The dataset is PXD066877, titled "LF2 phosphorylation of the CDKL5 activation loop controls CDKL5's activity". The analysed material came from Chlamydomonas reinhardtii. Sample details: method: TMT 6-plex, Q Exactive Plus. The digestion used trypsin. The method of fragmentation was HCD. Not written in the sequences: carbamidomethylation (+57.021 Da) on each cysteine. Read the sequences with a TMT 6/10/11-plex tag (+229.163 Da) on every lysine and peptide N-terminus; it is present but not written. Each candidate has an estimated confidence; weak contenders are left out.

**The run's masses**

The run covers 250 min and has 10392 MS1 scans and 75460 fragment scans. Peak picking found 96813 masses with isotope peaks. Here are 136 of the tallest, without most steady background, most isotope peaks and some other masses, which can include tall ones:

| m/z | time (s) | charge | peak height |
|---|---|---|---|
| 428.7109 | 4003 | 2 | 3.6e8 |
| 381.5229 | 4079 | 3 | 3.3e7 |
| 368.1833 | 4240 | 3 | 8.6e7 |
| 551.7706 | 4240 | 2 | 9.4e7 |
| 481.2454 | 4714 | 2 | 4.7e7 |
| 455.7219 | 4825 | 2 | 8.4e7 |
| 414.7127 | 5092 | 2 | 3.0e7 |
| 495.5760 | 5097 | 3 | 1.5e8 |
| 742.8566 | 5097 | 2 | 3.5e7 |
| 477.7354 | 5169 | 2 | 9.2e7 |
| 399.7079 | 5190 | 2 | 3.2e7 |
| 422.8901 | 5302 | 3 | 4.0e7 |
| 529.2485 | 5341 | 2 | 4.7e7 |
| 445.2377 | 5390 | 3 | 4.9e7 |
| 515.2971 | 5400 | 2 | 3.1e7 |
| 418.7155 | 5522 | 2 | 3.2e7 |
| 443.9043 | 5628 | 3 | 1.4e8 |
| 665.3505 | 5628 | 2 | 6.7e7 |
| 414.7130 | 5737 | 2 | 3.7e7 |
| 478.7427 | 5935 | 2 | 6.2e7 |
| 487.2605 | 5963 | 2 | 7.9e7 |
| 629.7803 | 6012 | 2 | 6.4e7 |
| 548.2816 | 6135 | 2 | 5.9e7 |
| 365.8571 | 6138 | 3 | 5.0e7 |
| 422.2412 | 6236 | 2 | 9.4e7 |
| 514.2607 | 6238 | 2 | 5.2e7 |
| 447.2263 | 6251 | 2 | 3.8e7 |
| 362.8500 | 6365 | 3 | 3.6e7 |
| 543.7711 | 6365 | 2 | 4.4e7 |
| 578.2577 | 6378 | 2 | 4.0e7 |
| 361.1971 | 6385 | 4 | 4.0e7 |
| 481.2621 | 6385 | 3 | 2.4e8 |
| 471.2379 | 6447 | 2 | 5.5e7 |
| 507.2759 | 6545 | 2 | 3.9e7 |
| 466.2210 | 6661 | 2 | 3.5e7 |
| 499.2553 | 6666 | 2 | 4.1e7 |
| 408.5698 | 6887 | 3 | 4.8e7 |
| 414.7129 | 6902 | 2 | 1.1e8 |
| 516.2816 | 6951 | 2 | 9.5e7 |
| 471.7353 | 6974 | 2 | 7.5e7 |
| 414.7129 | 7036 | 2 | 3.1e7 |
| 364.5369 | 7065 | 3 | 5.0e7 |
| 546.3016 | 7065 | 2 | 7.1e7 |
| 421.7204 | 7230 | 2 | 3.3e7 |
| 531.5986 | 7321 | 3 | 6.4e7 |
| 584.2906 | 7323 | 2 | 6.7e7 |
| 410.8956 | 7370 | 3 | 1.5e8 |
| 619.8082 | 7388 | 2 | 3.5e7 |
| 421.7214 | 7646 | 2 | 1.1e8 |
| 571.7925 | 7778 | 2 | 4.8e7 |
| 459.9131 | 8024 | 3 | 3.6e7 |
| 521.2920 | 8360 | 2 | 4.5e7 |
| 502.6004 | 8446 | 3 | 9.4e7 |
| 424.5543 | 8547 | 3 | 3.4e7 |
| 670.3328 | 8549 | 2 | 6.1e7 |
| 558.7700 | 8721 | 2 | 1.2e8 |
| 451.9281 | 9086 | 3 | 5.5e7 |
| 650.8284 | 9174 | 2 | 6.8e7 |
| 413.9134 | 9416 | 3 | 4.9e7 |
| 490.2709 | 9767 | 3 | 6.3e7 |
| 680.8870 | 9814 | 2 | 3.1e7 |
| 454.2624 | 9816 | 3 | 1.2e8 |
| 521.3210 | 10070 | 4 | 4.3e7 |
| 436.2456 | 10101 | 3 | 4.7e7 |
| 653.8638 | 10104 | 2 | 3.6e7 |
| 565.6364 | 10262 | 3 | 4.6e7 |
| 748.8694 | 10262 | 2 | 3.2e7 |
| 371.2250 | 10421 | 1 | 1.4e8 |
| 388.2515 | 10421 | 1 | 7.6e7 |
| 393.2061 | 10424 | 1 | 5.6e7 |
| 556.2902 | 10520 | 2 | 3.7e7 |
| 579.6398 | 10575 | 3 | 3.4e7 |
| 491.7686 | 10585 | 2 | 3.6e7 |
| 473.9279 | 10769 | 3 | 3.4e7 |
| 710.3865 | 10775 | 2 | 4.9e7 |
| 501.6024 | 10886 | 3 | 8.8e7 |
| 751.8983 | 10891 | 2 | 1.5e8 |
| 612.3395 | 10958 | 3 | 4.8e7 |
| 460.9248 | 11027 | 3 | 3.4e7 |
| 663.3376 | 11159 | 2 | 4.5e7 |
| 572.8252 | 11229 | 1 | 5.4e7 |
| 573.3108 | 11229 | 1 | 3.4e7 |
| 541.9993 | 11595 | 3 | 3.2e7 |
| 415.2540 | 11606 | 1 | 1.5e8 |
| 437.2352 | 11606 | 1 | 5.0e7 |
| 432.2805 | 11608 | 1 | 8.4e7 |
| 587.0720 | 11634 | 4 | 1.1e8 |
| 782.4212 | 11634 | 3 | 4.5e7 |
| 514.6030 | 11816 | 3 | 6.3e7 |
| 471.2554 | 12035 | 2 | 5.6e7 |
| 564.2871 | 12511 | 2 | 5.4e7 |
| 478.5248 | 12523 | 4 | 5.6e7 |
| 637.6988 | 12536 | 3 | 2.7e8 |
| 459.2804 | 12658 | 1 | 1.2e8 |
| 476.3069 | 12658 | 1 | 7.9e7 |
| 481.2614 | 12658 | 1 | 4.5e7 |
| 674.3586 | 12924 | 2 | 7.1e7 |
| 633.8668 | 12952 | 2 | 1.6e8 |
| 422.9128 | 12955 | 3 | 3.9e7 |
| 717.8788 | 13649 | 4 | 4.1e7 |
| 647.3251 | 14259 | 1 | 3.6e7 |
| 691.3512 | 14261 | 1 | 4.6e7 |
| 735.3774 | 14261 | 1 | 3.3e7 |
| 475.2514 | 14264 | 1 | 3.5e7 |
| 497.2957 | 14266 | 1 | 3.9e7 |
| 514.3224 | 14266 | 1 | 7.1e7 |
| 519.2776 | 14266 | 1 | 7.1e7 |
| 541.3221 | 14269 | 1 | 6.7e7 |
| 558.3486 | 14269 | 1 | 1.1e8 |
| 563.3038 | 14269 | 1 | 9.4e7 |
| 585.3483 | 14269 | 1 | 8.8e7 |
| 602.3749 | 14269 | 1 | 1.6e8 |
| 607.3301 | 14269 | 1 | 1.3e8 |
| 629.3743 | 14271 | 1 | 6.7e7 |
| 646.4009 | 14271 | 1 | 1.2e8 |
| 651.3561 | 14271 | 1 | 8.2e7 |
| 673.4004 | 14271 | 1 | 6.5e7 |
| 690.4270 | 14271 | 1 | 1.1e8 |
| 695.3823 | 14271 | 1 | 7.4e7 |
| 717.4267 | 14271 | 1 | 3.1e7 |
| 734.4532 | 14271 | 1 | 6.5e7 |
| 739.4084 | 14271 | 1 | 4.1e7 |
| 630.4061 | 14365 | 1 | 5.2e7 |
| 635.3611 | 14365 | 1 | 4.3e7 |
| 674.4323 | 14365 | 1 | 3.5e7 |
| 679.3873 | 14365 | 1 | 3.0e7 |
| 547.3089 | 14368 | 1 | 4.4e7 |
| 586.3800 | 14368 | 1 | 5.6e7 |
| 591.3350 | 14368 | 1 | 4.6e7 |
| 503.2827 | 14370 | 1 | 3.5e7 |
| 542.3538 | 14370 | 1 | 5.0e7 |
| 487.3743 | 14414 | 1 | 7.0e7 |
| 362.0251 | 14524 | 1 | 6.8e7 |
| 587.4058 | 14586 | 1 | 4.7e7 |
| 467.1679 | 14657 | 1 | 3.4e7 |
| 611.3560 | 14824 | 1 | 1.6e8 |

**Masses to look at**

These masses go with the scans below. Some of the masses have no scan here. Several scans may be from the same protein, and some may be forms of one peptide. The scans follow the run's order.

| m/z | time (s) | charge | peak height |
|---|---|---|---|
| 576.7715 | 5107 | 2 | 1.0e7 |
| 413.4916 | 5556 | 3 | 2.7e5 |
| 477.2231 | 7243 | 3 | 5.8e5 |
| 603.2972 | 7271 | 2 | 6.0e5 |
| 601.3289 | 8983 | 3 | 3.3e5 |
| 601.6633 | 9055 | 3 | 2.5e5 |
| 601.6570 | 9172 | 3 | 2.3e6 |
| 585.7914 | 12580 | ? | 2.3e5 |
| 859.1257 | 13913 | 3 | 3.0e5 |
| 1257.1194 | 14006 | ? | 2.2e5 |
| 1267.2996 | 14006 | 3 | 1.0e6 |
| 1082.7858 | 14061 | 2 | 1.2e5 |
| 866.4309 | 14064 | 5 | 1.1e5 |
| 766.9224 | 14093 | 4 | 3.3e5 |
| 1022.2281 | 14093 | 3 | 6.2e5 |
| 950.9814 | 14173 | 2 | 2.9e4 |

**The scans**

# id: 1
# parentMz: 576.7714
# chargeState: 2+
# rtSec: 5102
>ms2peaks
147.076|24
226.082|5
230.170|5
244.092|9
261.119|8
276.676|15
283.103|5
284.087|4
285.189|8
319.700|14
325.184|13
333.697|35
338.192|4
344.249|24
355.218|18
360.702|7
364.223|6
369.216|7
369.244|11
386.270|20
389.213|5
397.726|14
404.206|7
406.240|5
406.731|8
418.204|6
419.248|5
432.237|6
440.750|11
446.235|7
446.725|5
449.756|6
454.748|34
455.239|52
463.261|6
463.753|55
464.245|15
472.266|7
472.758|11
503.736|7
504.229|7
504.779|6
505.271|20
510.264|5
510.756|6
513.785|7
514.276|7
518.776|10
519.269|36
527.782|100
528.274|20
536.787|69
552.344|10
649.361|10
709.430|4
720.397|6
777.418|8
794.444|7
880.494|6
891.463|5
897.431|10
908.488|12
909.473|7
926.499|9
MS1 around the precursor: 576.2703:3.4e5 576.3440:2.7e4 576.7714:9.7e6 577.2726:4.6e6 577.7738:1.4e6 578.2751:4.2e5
Explained peaks:
147.076,y1
230.170,whole tag
244.092,y2-NH3
261.119,y2
333.697,b4-H3PO4^2
369.216,b5-H3PO4^2
386.270,b1
397.726,b6-H3PO4^2
418.204,b5^2
454.748,b7-H3PO4^2
503.736,b7^2
527.782,p-H3PO4^2
552.344,b3-H3PO4
794.444,b6-H3PO4
908.488,b7-H3PO4
Peptide: RPS[+79.9663]NAGNQ
How sure: 99%
Other contenders: n/a

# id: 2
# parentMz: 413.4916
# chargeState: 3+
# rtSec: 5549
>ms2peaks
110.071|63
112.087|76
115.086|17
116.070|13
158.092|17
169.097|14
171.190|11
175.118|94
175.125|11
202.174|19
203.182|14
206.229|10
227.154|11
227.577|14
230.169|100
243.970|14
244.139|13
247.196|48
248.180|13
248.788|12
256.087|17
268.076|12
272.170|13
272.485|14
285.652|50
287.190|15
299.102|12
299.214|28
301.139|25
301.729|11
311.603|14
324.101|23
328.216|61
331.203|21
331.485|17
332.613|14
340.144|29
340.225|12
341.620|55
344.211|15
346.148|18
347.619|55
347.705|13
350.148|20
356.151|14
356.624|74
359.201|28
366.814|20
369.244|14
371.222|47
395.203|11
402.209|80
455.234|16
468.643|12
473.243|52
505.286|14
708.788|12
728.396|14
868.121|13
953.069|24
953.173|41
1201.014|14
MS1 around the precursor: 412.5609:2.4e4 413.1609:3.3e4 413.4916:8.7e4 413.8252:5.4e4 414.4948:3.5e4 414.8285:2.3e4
Explained peaks: none made
Peptide: no peptide assigned

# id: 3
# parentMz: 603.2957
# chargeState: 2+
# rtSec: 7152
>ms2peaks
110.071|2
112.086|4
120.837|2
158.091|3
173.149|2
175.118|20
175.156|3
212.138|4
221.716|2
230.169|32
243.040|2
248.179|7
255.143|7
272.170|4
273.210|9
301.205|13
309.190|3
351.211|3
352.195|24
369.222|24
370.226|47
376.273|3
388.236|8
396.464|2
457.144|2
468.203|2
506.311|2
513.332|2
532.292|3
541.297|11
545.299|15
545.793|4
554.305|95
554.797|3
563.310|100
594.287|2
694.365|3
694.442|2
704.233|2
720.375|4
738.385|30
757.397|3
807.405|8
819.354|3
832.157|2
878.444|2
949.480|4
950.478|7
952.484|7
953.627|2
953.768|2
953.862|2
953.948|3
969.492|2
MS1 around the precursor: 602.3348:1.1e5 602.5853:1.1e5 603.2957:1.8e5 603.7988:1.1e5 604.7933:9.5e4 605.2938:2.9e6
Explained peaks:
112.086,R-NH3 immonium
158.091,y1-NH3
175.118,y1
230.169,whole tag
255.143,y2-NH3
272.170,y2
273.210,a1
301.205,b1
351.211,y3-H2O
352.195,y3-NH3
369.222,y3
370.226,b2-H3PO4
468.203,b2
554.305,p-H3PO4^2
594.287,p-H2O^2
720.375,y7-H2O
738.385,y7
807.405,y8-H3PO4
819.354,b6-H2O
Peptide: AS[+79.9663]PNGTPPR
How sure: 95%
Other contenders: n/a

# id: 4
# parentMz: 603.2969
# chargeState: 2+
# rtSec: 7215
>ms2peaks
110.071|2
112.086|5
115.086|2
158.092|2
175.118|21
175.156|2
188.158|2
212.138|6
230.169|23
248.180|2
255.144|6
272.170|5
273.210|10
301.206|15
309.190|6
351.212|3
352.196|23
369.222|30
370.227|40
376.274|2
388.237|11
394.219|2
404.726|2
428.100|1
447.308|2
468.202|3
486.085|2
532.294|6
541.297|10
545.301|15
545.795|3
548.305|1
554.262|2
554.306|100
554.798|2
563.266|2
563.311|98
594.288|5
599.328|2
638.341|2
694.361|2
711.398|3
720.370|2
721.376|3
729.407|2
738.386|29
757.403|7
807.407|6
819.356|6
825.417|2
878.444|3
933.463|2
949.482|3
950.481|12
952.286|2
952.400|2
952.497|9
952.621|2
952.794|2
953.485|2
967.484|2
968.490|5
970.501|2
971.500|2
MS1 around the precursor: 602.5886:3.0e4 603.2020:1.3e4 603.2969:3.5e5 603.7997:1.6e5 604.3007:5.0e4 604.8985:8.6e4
Same precursor as scan 3. Shared peaks include that scan's b1, b2, y1, y2, y3 and y7.
Explained peaks:
112.086,R-NH3 immonium
158.092,y1-NH3
175.118,y1
230.169,whole tag
255.144,y2-NH3
272.170,y2
273.210,a1
301.206,b1
351.212,y3-H2O
352.196,y3-NH3
369.222,y3
370.227,b2-H3PO4
468.202,b2
554.306,p-H3PO4^2
594.288,p-H2O^2
638.341,b5-H3PO4
720.370,y7-H2O
738.386,y7
807.407,y8-H3PO4
819.356,b6-H2O
Peptide: AS[+79.9663]PNGTPPR
How sure: 99%
Other contenders: n/a

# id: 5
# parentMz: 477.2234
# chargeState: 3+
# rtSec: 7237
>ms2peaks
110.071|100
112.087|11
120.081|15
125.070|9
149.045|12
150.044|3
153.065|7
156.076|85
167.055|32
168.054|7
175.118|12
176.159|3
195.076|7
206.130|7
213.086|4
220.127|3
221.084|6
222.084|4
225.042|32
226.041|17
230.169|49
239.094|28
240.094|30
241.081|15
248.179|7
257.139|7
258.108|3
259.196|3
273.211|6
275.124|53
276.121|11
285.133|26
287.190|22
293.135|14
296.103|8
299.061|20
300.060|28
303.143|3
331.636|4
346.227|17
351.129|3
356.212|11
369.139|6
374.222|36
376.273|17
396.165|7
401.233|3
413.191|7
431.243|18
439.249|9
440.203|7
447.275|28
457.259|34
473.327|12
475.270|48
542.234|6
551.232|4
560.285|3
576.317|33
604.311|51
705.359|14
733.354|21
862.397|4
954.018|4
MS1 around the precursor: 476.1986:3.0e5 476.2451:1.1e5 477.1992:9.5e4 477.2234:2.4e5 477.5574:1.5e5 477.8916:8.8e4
Explained peaks:
110.071,H immonium
120.081,F immonium
156.076,y1
230.169,whole tag
257.139,int. FH-CO
258.108,int. EQ
259.196,a1
275.124,y2-H2O
276.121,y4-NH3^2
285.133,int. FH
287.190,b1
293.135,y2
346.227,a2
356.212,b2-H2O
374.222,b2
413.191,int. QFH
440.203,y3
447.275,a3
457.259,b3-H2O
475.270,b3
542.234,int. EQFH
551.232,y4-NH3
576.317,a4
604.311,b4
705.359,a5
733.354,b5
862.397,b6
Peptide: GSTEEEQFHH
How sure: 99%
Other contenders: n/a

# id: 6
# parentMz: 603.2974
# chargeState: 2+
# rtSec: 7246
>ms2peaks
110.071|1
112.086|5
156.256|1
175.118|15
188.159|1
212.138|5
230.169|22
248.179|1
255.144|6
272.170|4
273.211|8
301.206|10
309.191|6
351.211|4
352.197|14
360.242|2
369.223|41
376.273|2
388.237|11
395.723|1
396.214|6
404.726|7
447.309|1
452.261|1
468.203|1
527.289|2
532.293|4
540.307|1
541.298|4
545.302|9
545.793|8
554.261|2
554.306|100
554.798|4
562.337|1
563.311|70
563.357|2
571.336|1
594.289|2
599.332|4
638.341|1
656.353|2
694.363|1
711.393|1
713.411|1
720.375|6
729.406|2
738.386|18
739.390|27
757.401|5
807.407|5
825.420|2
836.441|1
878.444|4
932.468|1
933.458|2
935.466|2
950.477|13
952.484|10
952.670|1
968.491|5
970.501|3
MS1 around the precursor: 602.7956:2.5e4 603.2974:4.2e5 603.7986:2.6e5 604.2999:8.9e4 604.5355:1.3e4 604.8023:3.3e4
Same precursor as scan 4. A modification may sit on another residue here, which would move the fragments between the two sites. Shared peaks include that scan's b1, y1, y2 and y3.
Explained peaks:
112.086,R-NH3 immonium
175.118,y1
230.169,whole tag
255.144,y2-NH3
272.170,y2
273.211,a1
301.206,b1
351.211,y3-H2O
352.197,y3-NH3
360.242,a2
369.223,y3
388.237,b2
452.261,y4-H3PO4
554.306,p-H3PO4^2
571.336,a4
594.289,p-H2O^2
599.332,b4
638.341,b5-H2O
656.353,b5
720.375,y7-H3PO4
739.390,b6-H3PO4
807.407,y8-H3PO4
836.441,b7-H3PO4
Peptide: ASPNGT[+79.9663]PPR
How sure: 60%
Other contenders: AS[+79.9663]PNGTPPR, 40%
Localization is not certain.

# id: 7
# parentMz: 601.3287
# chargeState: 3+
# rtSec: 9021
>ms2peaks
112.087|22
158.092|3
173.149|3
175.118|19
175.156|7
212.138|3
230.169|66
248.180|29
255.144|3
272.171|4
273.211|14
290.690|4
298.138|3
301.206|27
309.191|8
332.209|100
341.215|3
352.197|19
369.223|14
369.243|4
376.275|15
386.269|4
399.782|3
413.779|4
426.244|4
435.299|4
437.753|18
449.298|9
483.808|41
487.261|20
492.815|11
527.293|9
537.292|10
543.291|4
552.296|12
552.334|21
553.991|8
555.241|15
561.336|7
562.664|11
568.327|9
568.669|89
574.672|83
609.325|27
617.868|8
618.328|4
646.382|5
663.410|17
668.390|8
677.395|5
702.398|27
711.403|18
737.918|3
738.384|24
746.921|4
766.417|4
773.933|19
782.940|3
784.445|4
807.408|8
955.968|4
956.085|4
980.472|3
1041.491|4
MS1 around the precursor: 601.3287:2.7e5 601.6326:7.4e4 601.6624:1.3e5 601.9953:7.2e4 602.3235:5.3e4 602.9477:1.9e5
Against scan 4, the neutral mass is about 596.39 Da heavier. Shared peaks include that scan's b1, y1, y2, y3 and y7.
Explained peaks:
112.087,R-NH3 immonium
158.092,y1-NH3
175.118,y1
230.169,whole tag
255.144,y2-NH3
272.171,y2
273.211,a1
301.206,b1
352.197,y3-NH3
369.223,y3
413.779,b4^2
449.298,b5^2
483.808,b6-H3PO4^2
527.293,y5
568.669,p-H3PO4^3
617.868,b9-H3PO4^2
668.390,b10-H3PO4^2
702.398,y12-H3PO4^2
738.384,y7
807.408,y8-H3PO4
Peptide: APAKAS[+79.9663]PNGTPPR
How sure: 98%
Other contenders: n/a

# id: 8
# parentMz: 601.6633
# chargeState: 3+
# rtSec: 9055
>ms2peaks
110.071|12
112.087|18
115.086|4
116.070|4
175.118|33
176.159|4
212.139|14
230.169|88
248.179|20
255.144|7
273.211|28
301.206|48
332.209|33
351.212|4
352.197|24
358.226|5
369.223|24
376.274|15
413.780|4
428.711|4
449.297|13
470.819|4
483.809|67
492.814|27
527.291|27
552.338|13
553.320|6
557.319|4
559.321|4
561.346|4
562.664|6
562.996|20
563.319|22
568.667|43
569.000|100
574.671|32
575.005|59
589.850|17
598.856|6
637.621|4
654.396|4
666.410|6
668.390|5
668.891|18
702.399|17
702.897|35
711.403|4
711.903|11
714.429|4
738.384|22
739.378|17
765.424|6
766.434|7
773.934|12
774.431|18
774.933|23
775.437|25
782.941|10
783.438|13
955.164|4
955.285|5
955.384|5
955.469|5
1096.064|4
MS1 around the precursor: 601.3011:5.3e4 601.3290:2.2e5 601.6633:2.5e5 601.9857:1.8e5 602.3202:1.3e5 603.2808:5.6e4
Explained peaks:
112.087,R-NH3 immonium
175.118,y1
230.169,whole tag
255.144,y2-NH3
273.211,a1
301.206,b1
351.212,y3-H2O
352.197,y3-NH3
369.223,y3
413.780,b4^2
449.297,b5^2
483.809,b6-H3PO4^2
527.291,y5
568.667,p-H3PO4^3
569.000,p-H3PO4^3 13C
668.390,b10-H3PO4^2
668.891,b10-H3PO4^2 13C
702.399,y12-H3PO4^2
702.897,y12-H3PO4^2 13C
738.384,y7
Peptide: APAKAS[+79.9663]PNGTPPR via the M+1 peak
How sure: 90%
Other contenders: n/a

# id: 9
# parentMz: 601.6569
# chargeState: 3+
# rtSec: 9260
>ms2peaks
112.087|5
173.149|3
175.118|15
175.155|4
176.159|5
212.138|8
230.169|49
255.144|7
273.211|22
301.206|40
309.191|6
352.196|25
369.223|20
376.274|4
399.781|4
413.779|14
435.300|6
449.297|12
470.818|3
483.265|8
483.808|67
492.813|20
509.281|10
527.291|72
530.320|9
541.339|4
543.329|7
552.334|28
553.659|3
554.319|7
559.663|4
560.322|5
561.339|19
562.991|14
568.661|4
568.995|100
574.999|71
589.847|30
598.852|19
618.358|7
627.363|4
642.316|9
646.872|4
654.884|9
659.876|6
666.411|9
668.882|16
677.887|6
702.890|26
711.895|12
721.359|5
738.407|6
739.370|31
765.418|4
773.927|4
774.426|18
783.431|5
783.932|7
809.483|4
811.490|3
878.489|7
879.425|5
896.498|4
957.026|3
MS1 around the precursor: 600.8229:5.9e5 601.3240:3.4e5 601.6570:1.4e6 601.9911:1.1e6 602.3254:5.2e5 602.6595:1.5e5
Compared with scan 7, the neutral mass is about 0.98 Da heavier. Shared peaks include that scan's b1, b4^2, b5^2, y1, y3 and y5. Moved by the same mass: that scan's y7 to 739.370.
Explained peaks:
112.087,R-NH3 immonium
175.118,y1
230.169,whole tag
255.144,y2-NH3
273.211,a1
301.206,b1
352.196,y3-NH3
369.223,y3
413.779,b4^2
449.297,b5^2
483.808,b6-H3PO4^2
509.281,y5-H2O
527.291,y5
568.995,p-H3PO4^3
589.847,b8-H3PO4^2
618.358,b9-H3PO4^2
642.316,y6
668.882,b10-H3PO4^2
702.890,y12-H3PO4^2
721.359,y7-H2O
739.370,y7
879.425,y9-H3PO4
Peptide: APAKAS[+79.9663]PN[+0.9840]GTPPR
How sure: 80%
Other contenders: n/a

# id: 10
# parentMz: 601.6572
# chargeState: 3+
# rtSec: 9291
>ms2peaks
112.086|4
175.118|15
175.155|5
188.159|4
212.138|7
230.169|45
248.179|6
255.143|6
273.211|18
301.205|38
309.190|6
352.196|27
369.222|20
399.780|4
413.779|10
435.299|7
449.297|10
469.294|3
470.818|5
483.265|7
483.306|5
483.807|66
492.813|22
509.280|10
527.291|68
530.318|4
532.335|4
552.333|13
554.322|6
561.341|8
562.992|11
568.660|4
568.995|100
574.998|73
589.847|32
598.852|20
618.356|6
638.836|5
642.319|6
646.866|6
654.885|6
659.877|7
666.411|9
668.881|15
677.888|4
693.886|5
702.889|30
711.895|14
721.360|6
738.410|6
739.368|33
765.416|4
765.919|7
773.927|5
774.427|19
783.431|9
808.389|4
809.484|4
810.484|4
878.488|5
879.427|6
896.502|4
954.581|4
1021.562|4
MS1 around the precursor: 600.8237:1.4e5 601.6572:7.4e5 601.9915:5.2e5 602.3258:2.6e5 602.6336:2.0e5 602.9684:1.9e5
Against scan 7, this peptide measures about 0.99 Da heavier. Shared peaks include that scan's b1, b4^2, b5^2, y1 and y3.
Explained peaks:
112.086,R-NH3 immonium
175.118,y1
230.169,whole tag
255.143,y2-NH3
273.211,a1
301.205,b1
352.196,y3-NH3
369.222,y3
413.779,b4^2
449.297,b5^2
469.294,b3
483.807,b6-H2O^2
492.813,b6^2
509.280,y5-H3PO4
532.335,b7-H2O^2
568.995,p-H3PO4^3
589.847,b8-H2O^2
598.852,b8^2
618.356,b9-H2O^2
668.881,b10-H3PO4^2
702.889,y12-H3PO4^2
721.360,y7-H3PO4
808.389,y8-H3PO4
879.427,y9-H3PO4
Peptide: APAKASPN[+0.9840]GT[+79.9663]PPR
How sure: 75%
Other contenders: n/a

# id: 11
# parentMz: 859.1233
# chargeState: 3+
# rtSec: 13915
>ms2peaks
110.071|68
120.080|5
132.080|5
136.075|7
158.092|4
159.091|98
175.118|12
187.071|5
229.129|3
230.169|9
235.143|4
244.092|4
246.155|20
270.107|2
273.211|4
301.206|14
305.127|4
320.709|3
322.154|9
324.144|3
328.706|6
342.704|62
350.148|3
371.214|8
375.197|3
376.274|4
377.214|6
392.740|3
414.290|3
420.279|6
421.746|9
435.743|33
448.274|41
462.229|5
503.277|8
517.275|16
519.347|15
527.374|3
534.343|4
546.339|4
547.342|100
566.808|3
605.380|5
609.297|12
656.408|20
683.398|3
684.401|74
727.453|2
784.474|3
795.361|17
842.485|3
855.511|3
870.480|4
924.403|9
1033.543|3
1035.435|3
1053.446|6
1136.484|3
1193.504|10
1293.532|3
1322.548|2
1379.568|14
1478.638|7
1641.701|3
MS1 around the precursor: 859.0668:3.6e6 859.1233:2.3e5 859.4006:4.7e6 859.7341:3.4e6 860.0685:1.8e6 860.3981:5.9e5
Explained peaks:
110.071,H immonium
120.080,F immonium
230.169,whole tag
273.211,a1
301.206,b1
376.274,y1
414.290,b2
527.374,b3
534.343,y3
605.380,y4
727.453,b5
784.474,b6
855.511,b7
Peptide: ALIEAGASCVHFEDQLASAK
How sure: 99%
Other contenders: n/a
Probable second peptide in the scan: AFVHWYVGEGM[+15.9949]EEGEFSEAR, charge 3, m/z 859.07; its peaks: y1 175.118, y2 246.155, y3 375.197, b2 448.274, y4 462.229, b3 547.342, y5 609.297, b4 684.401, y7 795.361, b5 870.480, y8 924.403, b6 1033.543, y9 1053.446

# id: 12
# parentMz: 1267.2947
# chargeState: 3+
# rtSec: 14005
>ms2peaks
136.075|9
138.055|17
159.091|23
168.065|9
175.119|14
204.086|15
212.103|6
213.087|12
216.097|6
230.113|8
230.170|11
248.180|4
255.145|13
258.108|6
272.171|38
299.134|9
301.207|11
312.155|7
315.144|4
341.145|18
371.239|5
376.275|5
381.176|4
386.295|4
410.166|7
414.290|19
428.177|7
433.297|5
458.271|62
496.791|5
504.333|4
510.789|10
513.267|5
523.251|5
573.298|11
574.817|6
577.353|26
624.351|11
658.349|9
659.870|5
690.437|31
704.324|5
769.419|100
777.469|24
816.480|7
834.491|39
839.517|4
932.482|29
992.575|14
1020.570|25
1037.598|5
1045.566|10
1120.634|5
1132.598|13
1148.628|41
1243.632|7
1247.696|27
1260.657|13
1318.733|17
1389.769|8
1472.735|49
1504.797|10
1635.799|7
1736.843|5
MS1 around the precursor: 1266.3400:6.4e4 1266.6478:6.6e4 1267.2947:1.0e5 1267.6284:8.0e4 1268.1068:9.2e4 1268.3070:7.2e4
Explained peaks:
136.075,Y immonium
159.091,W immonium
175.119,y1
212.103,int. QT-H2O
213.087,int. PD
216.097,int. SQ
230.113,int. QT
230.170,whole tag
255.145,y2-NH3
258.108,int. AAD
272.171,y2
301.207,b1
312.155,int. PVD
315.144,int. WQ
341.145,int. PDQ
371.239,y3
386.295,a2
414.290,b2
428.177,int. PDQS
458.271,y4
573.298,y5
577.353,b3
690.437,b4
704.324,int. PDQSLY
769.419,y7
777.469,b5
816.480,b6-H2O
834.491,b6
932.482,y8
992.575,a7
1020.570,b7
1045.566,y9
1120.634,a8
1132.598,y10
1148.628,b8
1243.632,y11-NH3
1247.696,b9
1260.657,y11
1318.733,b10
1389.769,b11
1472.735,y13
1504.797,b12
1635.799,y14
1736.843,y15
Peptide: AIYLSGWQVAADAN[+0.9840]SASQTYPDQSLYPVDSVPR
How sure: 55%
Other contenders: AIYLSGWQVAADANSASQTYPDQSLYPVDSVPR via the M+1 peak, 15%; AIYLSGWQVAADANSASQ[+0.9840]TYPDQSLYPVDSVPR, 15%
The extra dalton could be deamidation or an isotope peak.

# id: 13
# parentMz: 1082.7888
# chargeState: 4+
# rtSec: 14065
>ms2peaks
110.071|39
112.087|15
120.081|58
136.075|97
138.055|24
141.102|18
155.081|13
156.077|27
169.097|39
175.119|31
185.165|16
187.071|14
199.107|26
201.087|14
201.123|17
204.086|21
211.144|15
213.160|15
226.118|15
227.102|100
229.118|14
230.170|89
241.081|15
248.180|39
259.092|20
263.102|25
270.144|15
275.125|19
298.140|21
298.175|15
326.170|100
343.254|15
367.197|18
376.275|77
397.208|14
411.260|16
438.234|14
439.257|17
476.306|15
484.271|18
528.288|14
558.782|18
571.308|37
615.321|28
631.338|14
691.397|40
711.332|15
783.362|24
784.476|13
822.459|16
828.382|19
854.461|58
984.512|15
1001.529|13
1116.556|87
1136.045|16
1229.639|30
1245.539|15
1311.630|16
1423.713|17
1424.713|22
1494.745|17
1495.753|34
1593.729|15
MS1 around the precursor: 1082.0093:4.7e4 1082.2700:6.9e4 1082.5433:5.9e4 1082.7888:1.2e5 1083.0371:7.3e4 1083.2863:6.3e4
Explained peaks:
110.071,H immonium
120.081,F immonium
136.075,Y immonium
156.077,y1
230.170,whole tag
275.125,y2-H2O
476.306,b2
691.397,b5
854.461,b6
1001.529,b7
1116.556,b8
1136.045,y19-H3PO4^2
1229.639,b9
Peptide: FVGTGYFDLVSTVITQGTSSTNALKGS[+79.9663]TEEEQFHH via the M+2 peak
How sure: 10%
Other contenders: FVGTGYFDLVSTVITQGTS[+79.9663]STNALKGSTEEEQFHH via the M+2 peak, 10%; FVGTGYFDLVSTVITQGTSS[+79.9663]TNALKGSTEEEQFHH via the M+2 peak, 10%; FVGTGYFDLVSTVITQGTSSTNALKGST[+79.9663]EEEQFHH via the M+2 peak, 10%
Localization is not certain.

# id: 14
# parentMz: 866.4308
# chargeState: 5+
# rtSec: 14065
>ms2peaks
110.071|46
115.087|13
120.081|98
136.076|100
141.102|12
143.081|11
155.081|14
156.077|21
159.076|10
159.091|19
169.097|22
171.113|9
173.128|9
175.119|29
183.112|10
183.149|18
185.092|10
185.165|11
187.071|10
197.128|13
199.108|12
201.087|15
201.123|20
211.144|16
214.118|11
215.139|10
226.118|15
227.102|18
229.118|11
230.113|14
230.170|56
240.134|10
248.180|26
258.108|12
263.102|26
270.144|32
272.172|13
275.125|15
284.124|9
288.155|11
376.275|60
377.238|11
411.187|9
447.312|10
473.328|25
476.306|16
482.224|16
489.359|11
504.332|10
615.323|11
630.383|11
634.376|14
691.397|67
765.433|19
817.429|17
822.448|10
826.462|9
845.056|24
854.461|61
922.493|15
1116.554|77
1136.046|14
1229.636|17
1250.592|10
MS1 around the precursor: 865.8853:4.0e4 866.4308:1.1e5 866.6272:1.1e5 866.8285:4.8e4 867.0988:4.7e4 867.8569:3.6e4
Explained peaks:
110.071,H immonium
120.081,F immonium
136.076,Y immonium
156.077,y1
230.170,whole tag
270.144,int. VST-H2O
275.125,y2-H2O
288.155,int. VST
377.238,b1
476.306,b2
634.376,b4
691.397,b5
826.462,a6
854.461,b6
1116.554,b8
1136.046,y19-H3PO4^2
1229.636,b9
1250.592,y21-H3PO4^2
Peptide: FVGTGYFDLVSTVITQGTSSTNALKGS[+79.9663]TEEEQFHH via the M+2 peak
How sure: 20%
Other contenders: FVGTGYFDLVSTVITQGTSS[+79.9663]TNALKGSTEEEQFHH via the M+2 peak, 15%; FVGTGYFDLVSTVITQGTS[+79.9663]STNALKGSTEEEQFHH via the M+2 peak, 15%; FVGTGYFDLVSTVITQGTSSTNALKGST[+79.9663]EEEQFHH via the M+2 peak, 15%
Localization is not certain.

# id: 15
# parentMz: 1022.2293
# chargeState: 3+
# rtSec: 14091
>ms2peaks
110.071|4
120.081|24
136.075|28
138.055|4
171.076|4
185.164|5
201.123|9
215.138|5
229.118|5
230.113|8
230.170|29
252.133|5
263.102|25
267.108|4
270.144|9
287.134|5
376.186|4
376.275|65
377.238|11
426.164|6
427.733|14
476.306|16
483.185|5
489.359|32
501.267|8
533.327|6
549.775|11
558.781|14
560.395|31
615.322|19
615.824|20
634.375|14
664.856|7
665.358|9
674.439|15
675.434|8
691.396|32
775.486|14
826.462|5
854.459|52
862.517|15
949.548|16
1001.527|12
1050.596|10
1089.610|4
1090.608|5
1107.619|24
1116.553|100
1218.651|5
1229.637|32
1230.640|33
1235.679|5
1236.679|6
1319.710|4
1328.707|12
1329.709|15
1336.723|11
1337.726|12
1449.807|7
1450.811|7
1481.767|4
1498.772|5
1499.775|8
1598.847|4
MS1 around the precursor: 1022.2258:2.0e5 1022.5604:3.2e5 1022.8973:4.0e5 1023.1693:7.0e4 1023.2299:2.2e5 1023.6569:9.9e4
Explained peaks:
120.081,F immonium
136.075,Y immonium
201.123,int. TV
215.138,int. IT
229.118,int. DL
230.113,int. TQ
230.170,whole tag
263.102,int. FD
287.134,int. TQG
376.186,int. FDL
376.275,y1
377.238,b1
426.164,int. YFD
476.306,b2
483.185,int. GYFD
489.359,y2
533.327,b3
560.395,y3
634.375,b4
674.439,y4
691.396,b5
775.486,y5
826.462,a6
854.459,b6
862.517,y6
949.548,y7
1001.527,b7
1050.596,y8
1089.610,y9-H2O
1090.608,y9-H2O 13C
1107.619,y9
1116.553,b8
1218.651,y10-NH3
1229.637,b9
1230.640,b9 13C
1235.679,y10
1236.679,y10 13C
1328.707,b10
1329.709,b10 13C
1336.723,y11
1337.726,y11 13C
1449.807,y12
1450.811,y12 13C
1498.772,b12-H2O
1499.775,b12-H2O 13C
Peptide: FVGTGYFDLVSTVITQGTSSTNALK
How sure: 99%
Other contenders: n/a

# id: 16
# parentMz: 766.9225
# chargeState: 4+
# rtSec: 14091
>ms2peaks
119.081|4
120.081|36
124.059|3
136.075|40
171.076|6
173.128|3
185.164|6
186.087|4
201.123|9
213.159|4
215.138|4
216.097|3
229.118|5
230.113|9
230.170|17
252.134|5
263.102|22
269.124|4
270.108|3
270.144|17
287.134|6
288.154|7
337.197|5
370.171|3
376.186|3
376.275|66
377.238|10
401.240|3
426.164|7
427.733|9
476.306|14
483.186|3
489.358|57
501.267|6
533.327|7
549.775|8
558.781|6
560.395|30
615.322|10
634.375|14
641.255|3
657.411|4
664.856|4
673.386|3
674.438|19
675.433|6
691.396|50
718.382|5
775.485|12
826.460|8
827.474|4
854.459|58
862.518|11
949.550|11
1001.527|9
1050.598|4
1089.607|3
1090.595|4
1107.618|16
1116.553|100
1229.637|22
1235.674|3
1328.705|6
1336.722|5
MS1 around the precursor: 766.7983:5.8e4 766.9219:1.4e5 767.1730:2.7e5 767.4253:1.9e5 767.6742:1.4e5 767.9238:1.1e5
The same neutral mass as scan 15, at another charge and at about the same time. Shared peaks include that scan's y4, y5, y6, y7, y8, y9, y10 and y11.
Explained peaks:
120.081,F immonium
136.075,Y immonium
173.128,int. TV-CO
185.164,int. LV-CO
186.087,int. QG
201.123,int. TV
213.159,int. LV
215.138,int. IT
216.097,int. TN
229.118,int. DL
230.113,int. TQ
230.170,whole tag
263.102,int. FD
269.124,int. TQG-H2O
270.144,int. VST-H2O
287.134,int. TQG
288.154,int. VST
376.186,int. FDL
376.275,y1
377.238,b1
401.240,int. LVST
426.164,int. YFD
476.306,b2
483.186,int. GYFD
489.358,y2
533.327,b3
560.395,y3
634.375,b4
657.411,y4-NH3
673.386,b5-H2O
674.438,y4
691.396,b5
775.485,y5
826.460,a6
854.459,b6
862.518,y6
949.550,y7
1001.527,b7
1050.598,y8
1089.607,y9-H2O
1090.595,y9-NH3
1107.618,y9
1116.553,b8
1229.637,b9
1235.674,y10
1328.705,b10
1336.722,y11
Peptide: FVGTGYFDLVSTVITQGTSSTNALK
How sure: 99%
Other contenders: n/a

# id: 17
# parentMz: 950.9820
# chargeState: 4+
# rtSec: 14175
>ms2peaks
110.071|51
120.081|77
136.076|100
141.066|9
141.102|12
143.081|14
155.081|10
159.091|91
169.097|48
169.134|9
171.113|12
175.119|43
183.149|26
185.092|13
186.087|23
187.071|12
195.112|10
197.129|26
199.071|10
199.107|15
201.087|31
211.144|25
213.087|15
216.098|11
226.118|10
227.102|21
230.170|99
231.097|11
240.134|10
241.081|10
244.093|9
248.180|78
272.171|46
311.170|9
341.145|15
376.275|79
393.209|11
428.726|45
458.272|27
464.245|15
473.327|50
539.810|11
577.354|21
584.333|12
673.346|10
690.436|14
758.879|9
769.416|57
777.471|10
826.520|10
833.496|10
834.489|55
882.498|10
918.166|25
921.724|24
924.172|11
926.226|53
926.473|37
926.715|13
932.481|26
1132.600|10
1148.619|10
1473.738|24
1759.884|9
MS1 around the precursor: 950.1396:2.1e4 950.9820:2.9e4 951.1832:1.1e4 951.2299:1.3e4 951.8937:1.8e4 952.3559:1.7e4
Explained peaks:
136.076,Y immonium
159.091,W immonium
175.119,y1
230.170,whole tag
272.171,y2
341.145,int. PDQ
458.272,y4
577.354,b3
690.436,b4
769.416,y7
777.471,b5
834.489,b6
932.481,y8
1132.600,y10
1148.619,b8
1759.884,b15-NH3
Peptide: AIYLSGWQVAADANSASQTYPDQSLYPVDSVPR via the M+2 peak
How sure: 80%
Other contenders: AIYLSGWQVAADANSASQTYPDQ[+0.9840]SLYPVDSVPR via the M+1 peak, 5%
The extra dalton could be deamidation or an isotope peak.

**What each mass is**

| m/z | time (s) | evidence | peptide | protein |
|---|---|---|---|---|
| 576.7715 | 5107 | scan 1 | RPS[+79.9663]NAGNQ | D1BLIC |
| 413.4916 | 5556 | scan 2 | unlabelled | - |
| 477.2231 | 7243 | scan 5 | GSTEEEQFHH | isocitrate lyase (A8J244) |
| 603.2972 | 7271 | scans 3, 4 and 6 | AS[+79.9663]PNGTPPR | D1BLIC |
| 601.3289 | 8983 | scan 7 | APAKAS[+79.9663]PNGTPPR | D1BLIC |
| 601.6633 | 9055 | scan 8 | APAKAS[+79.9663]PNGTPPR via the M+1 peak | D1BLIC |
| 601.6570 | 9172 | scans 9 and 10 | APAKAS[+79.9663]PN[+0.9840]GTPPR (uncertain) | D1BLIC, if the peptide is right |
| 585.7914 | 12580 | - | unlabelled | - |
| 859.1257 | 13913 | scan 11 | ALIEAGASCVHFEDQLASAK | isocitrate lyase (A8J244) |
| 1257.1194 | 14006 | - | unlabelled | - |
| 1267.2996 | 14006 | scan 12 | AIYLSGWQVAADAN[+0.9840]SASQTYPDQSLYPVDSVPR (uncertain) | isocitrate lyase (A8J244) |
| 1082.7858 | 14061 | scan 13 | FVGTGYFDLVSTVITQGTSSTNALKGS[+79.9663]TEEEQFHH via the M+2 peak (only a guess) | isocitrate lyase (A8J244), if the peptide is right |
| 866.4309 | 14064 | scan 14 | FVGTGYFDLVSTVITQGTSSTNALKGS[+79.9663]TEEEQFHH via the M+2 peak (only a guess) | isocitrate lyase (A8J244), if the peptide is right |
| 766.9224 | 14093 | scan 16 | FVGTGYFDLVSTVITQGTSSTNALK | isocitrate lyase (A8J244) |
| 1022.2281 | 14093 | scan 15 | FVGTGYFDLVSTVITQGTSSTNALK | isocitrate lyase (A8J244) |
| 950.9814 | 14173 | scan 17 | AIYLSGWQVAADANSASQTYPDQSLYPVDSVPR via the M+2 peak (uncertain) | isocitrate lyase (A8J244) |

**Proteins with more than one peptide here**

- Scans 1, 3, 4, 6, 7 and 8: 3 peptides of Cytoplasmic dynein 2 light intermediate chain 1 (D1BLIC, Q7XA07). These scans cover residues 407-427 of its 427 residues. Scans 9 and 10 may belong here too.
- Scans 5, 11, 12, 15, 16 and 17: 4 peptides of isocitrate lyase (CHLRE_06g282800v5, A8J244). These scans cover residues 75-107, 157-176 and 383-417 of its 417 residues. Scans 13 and 14 may belong here too.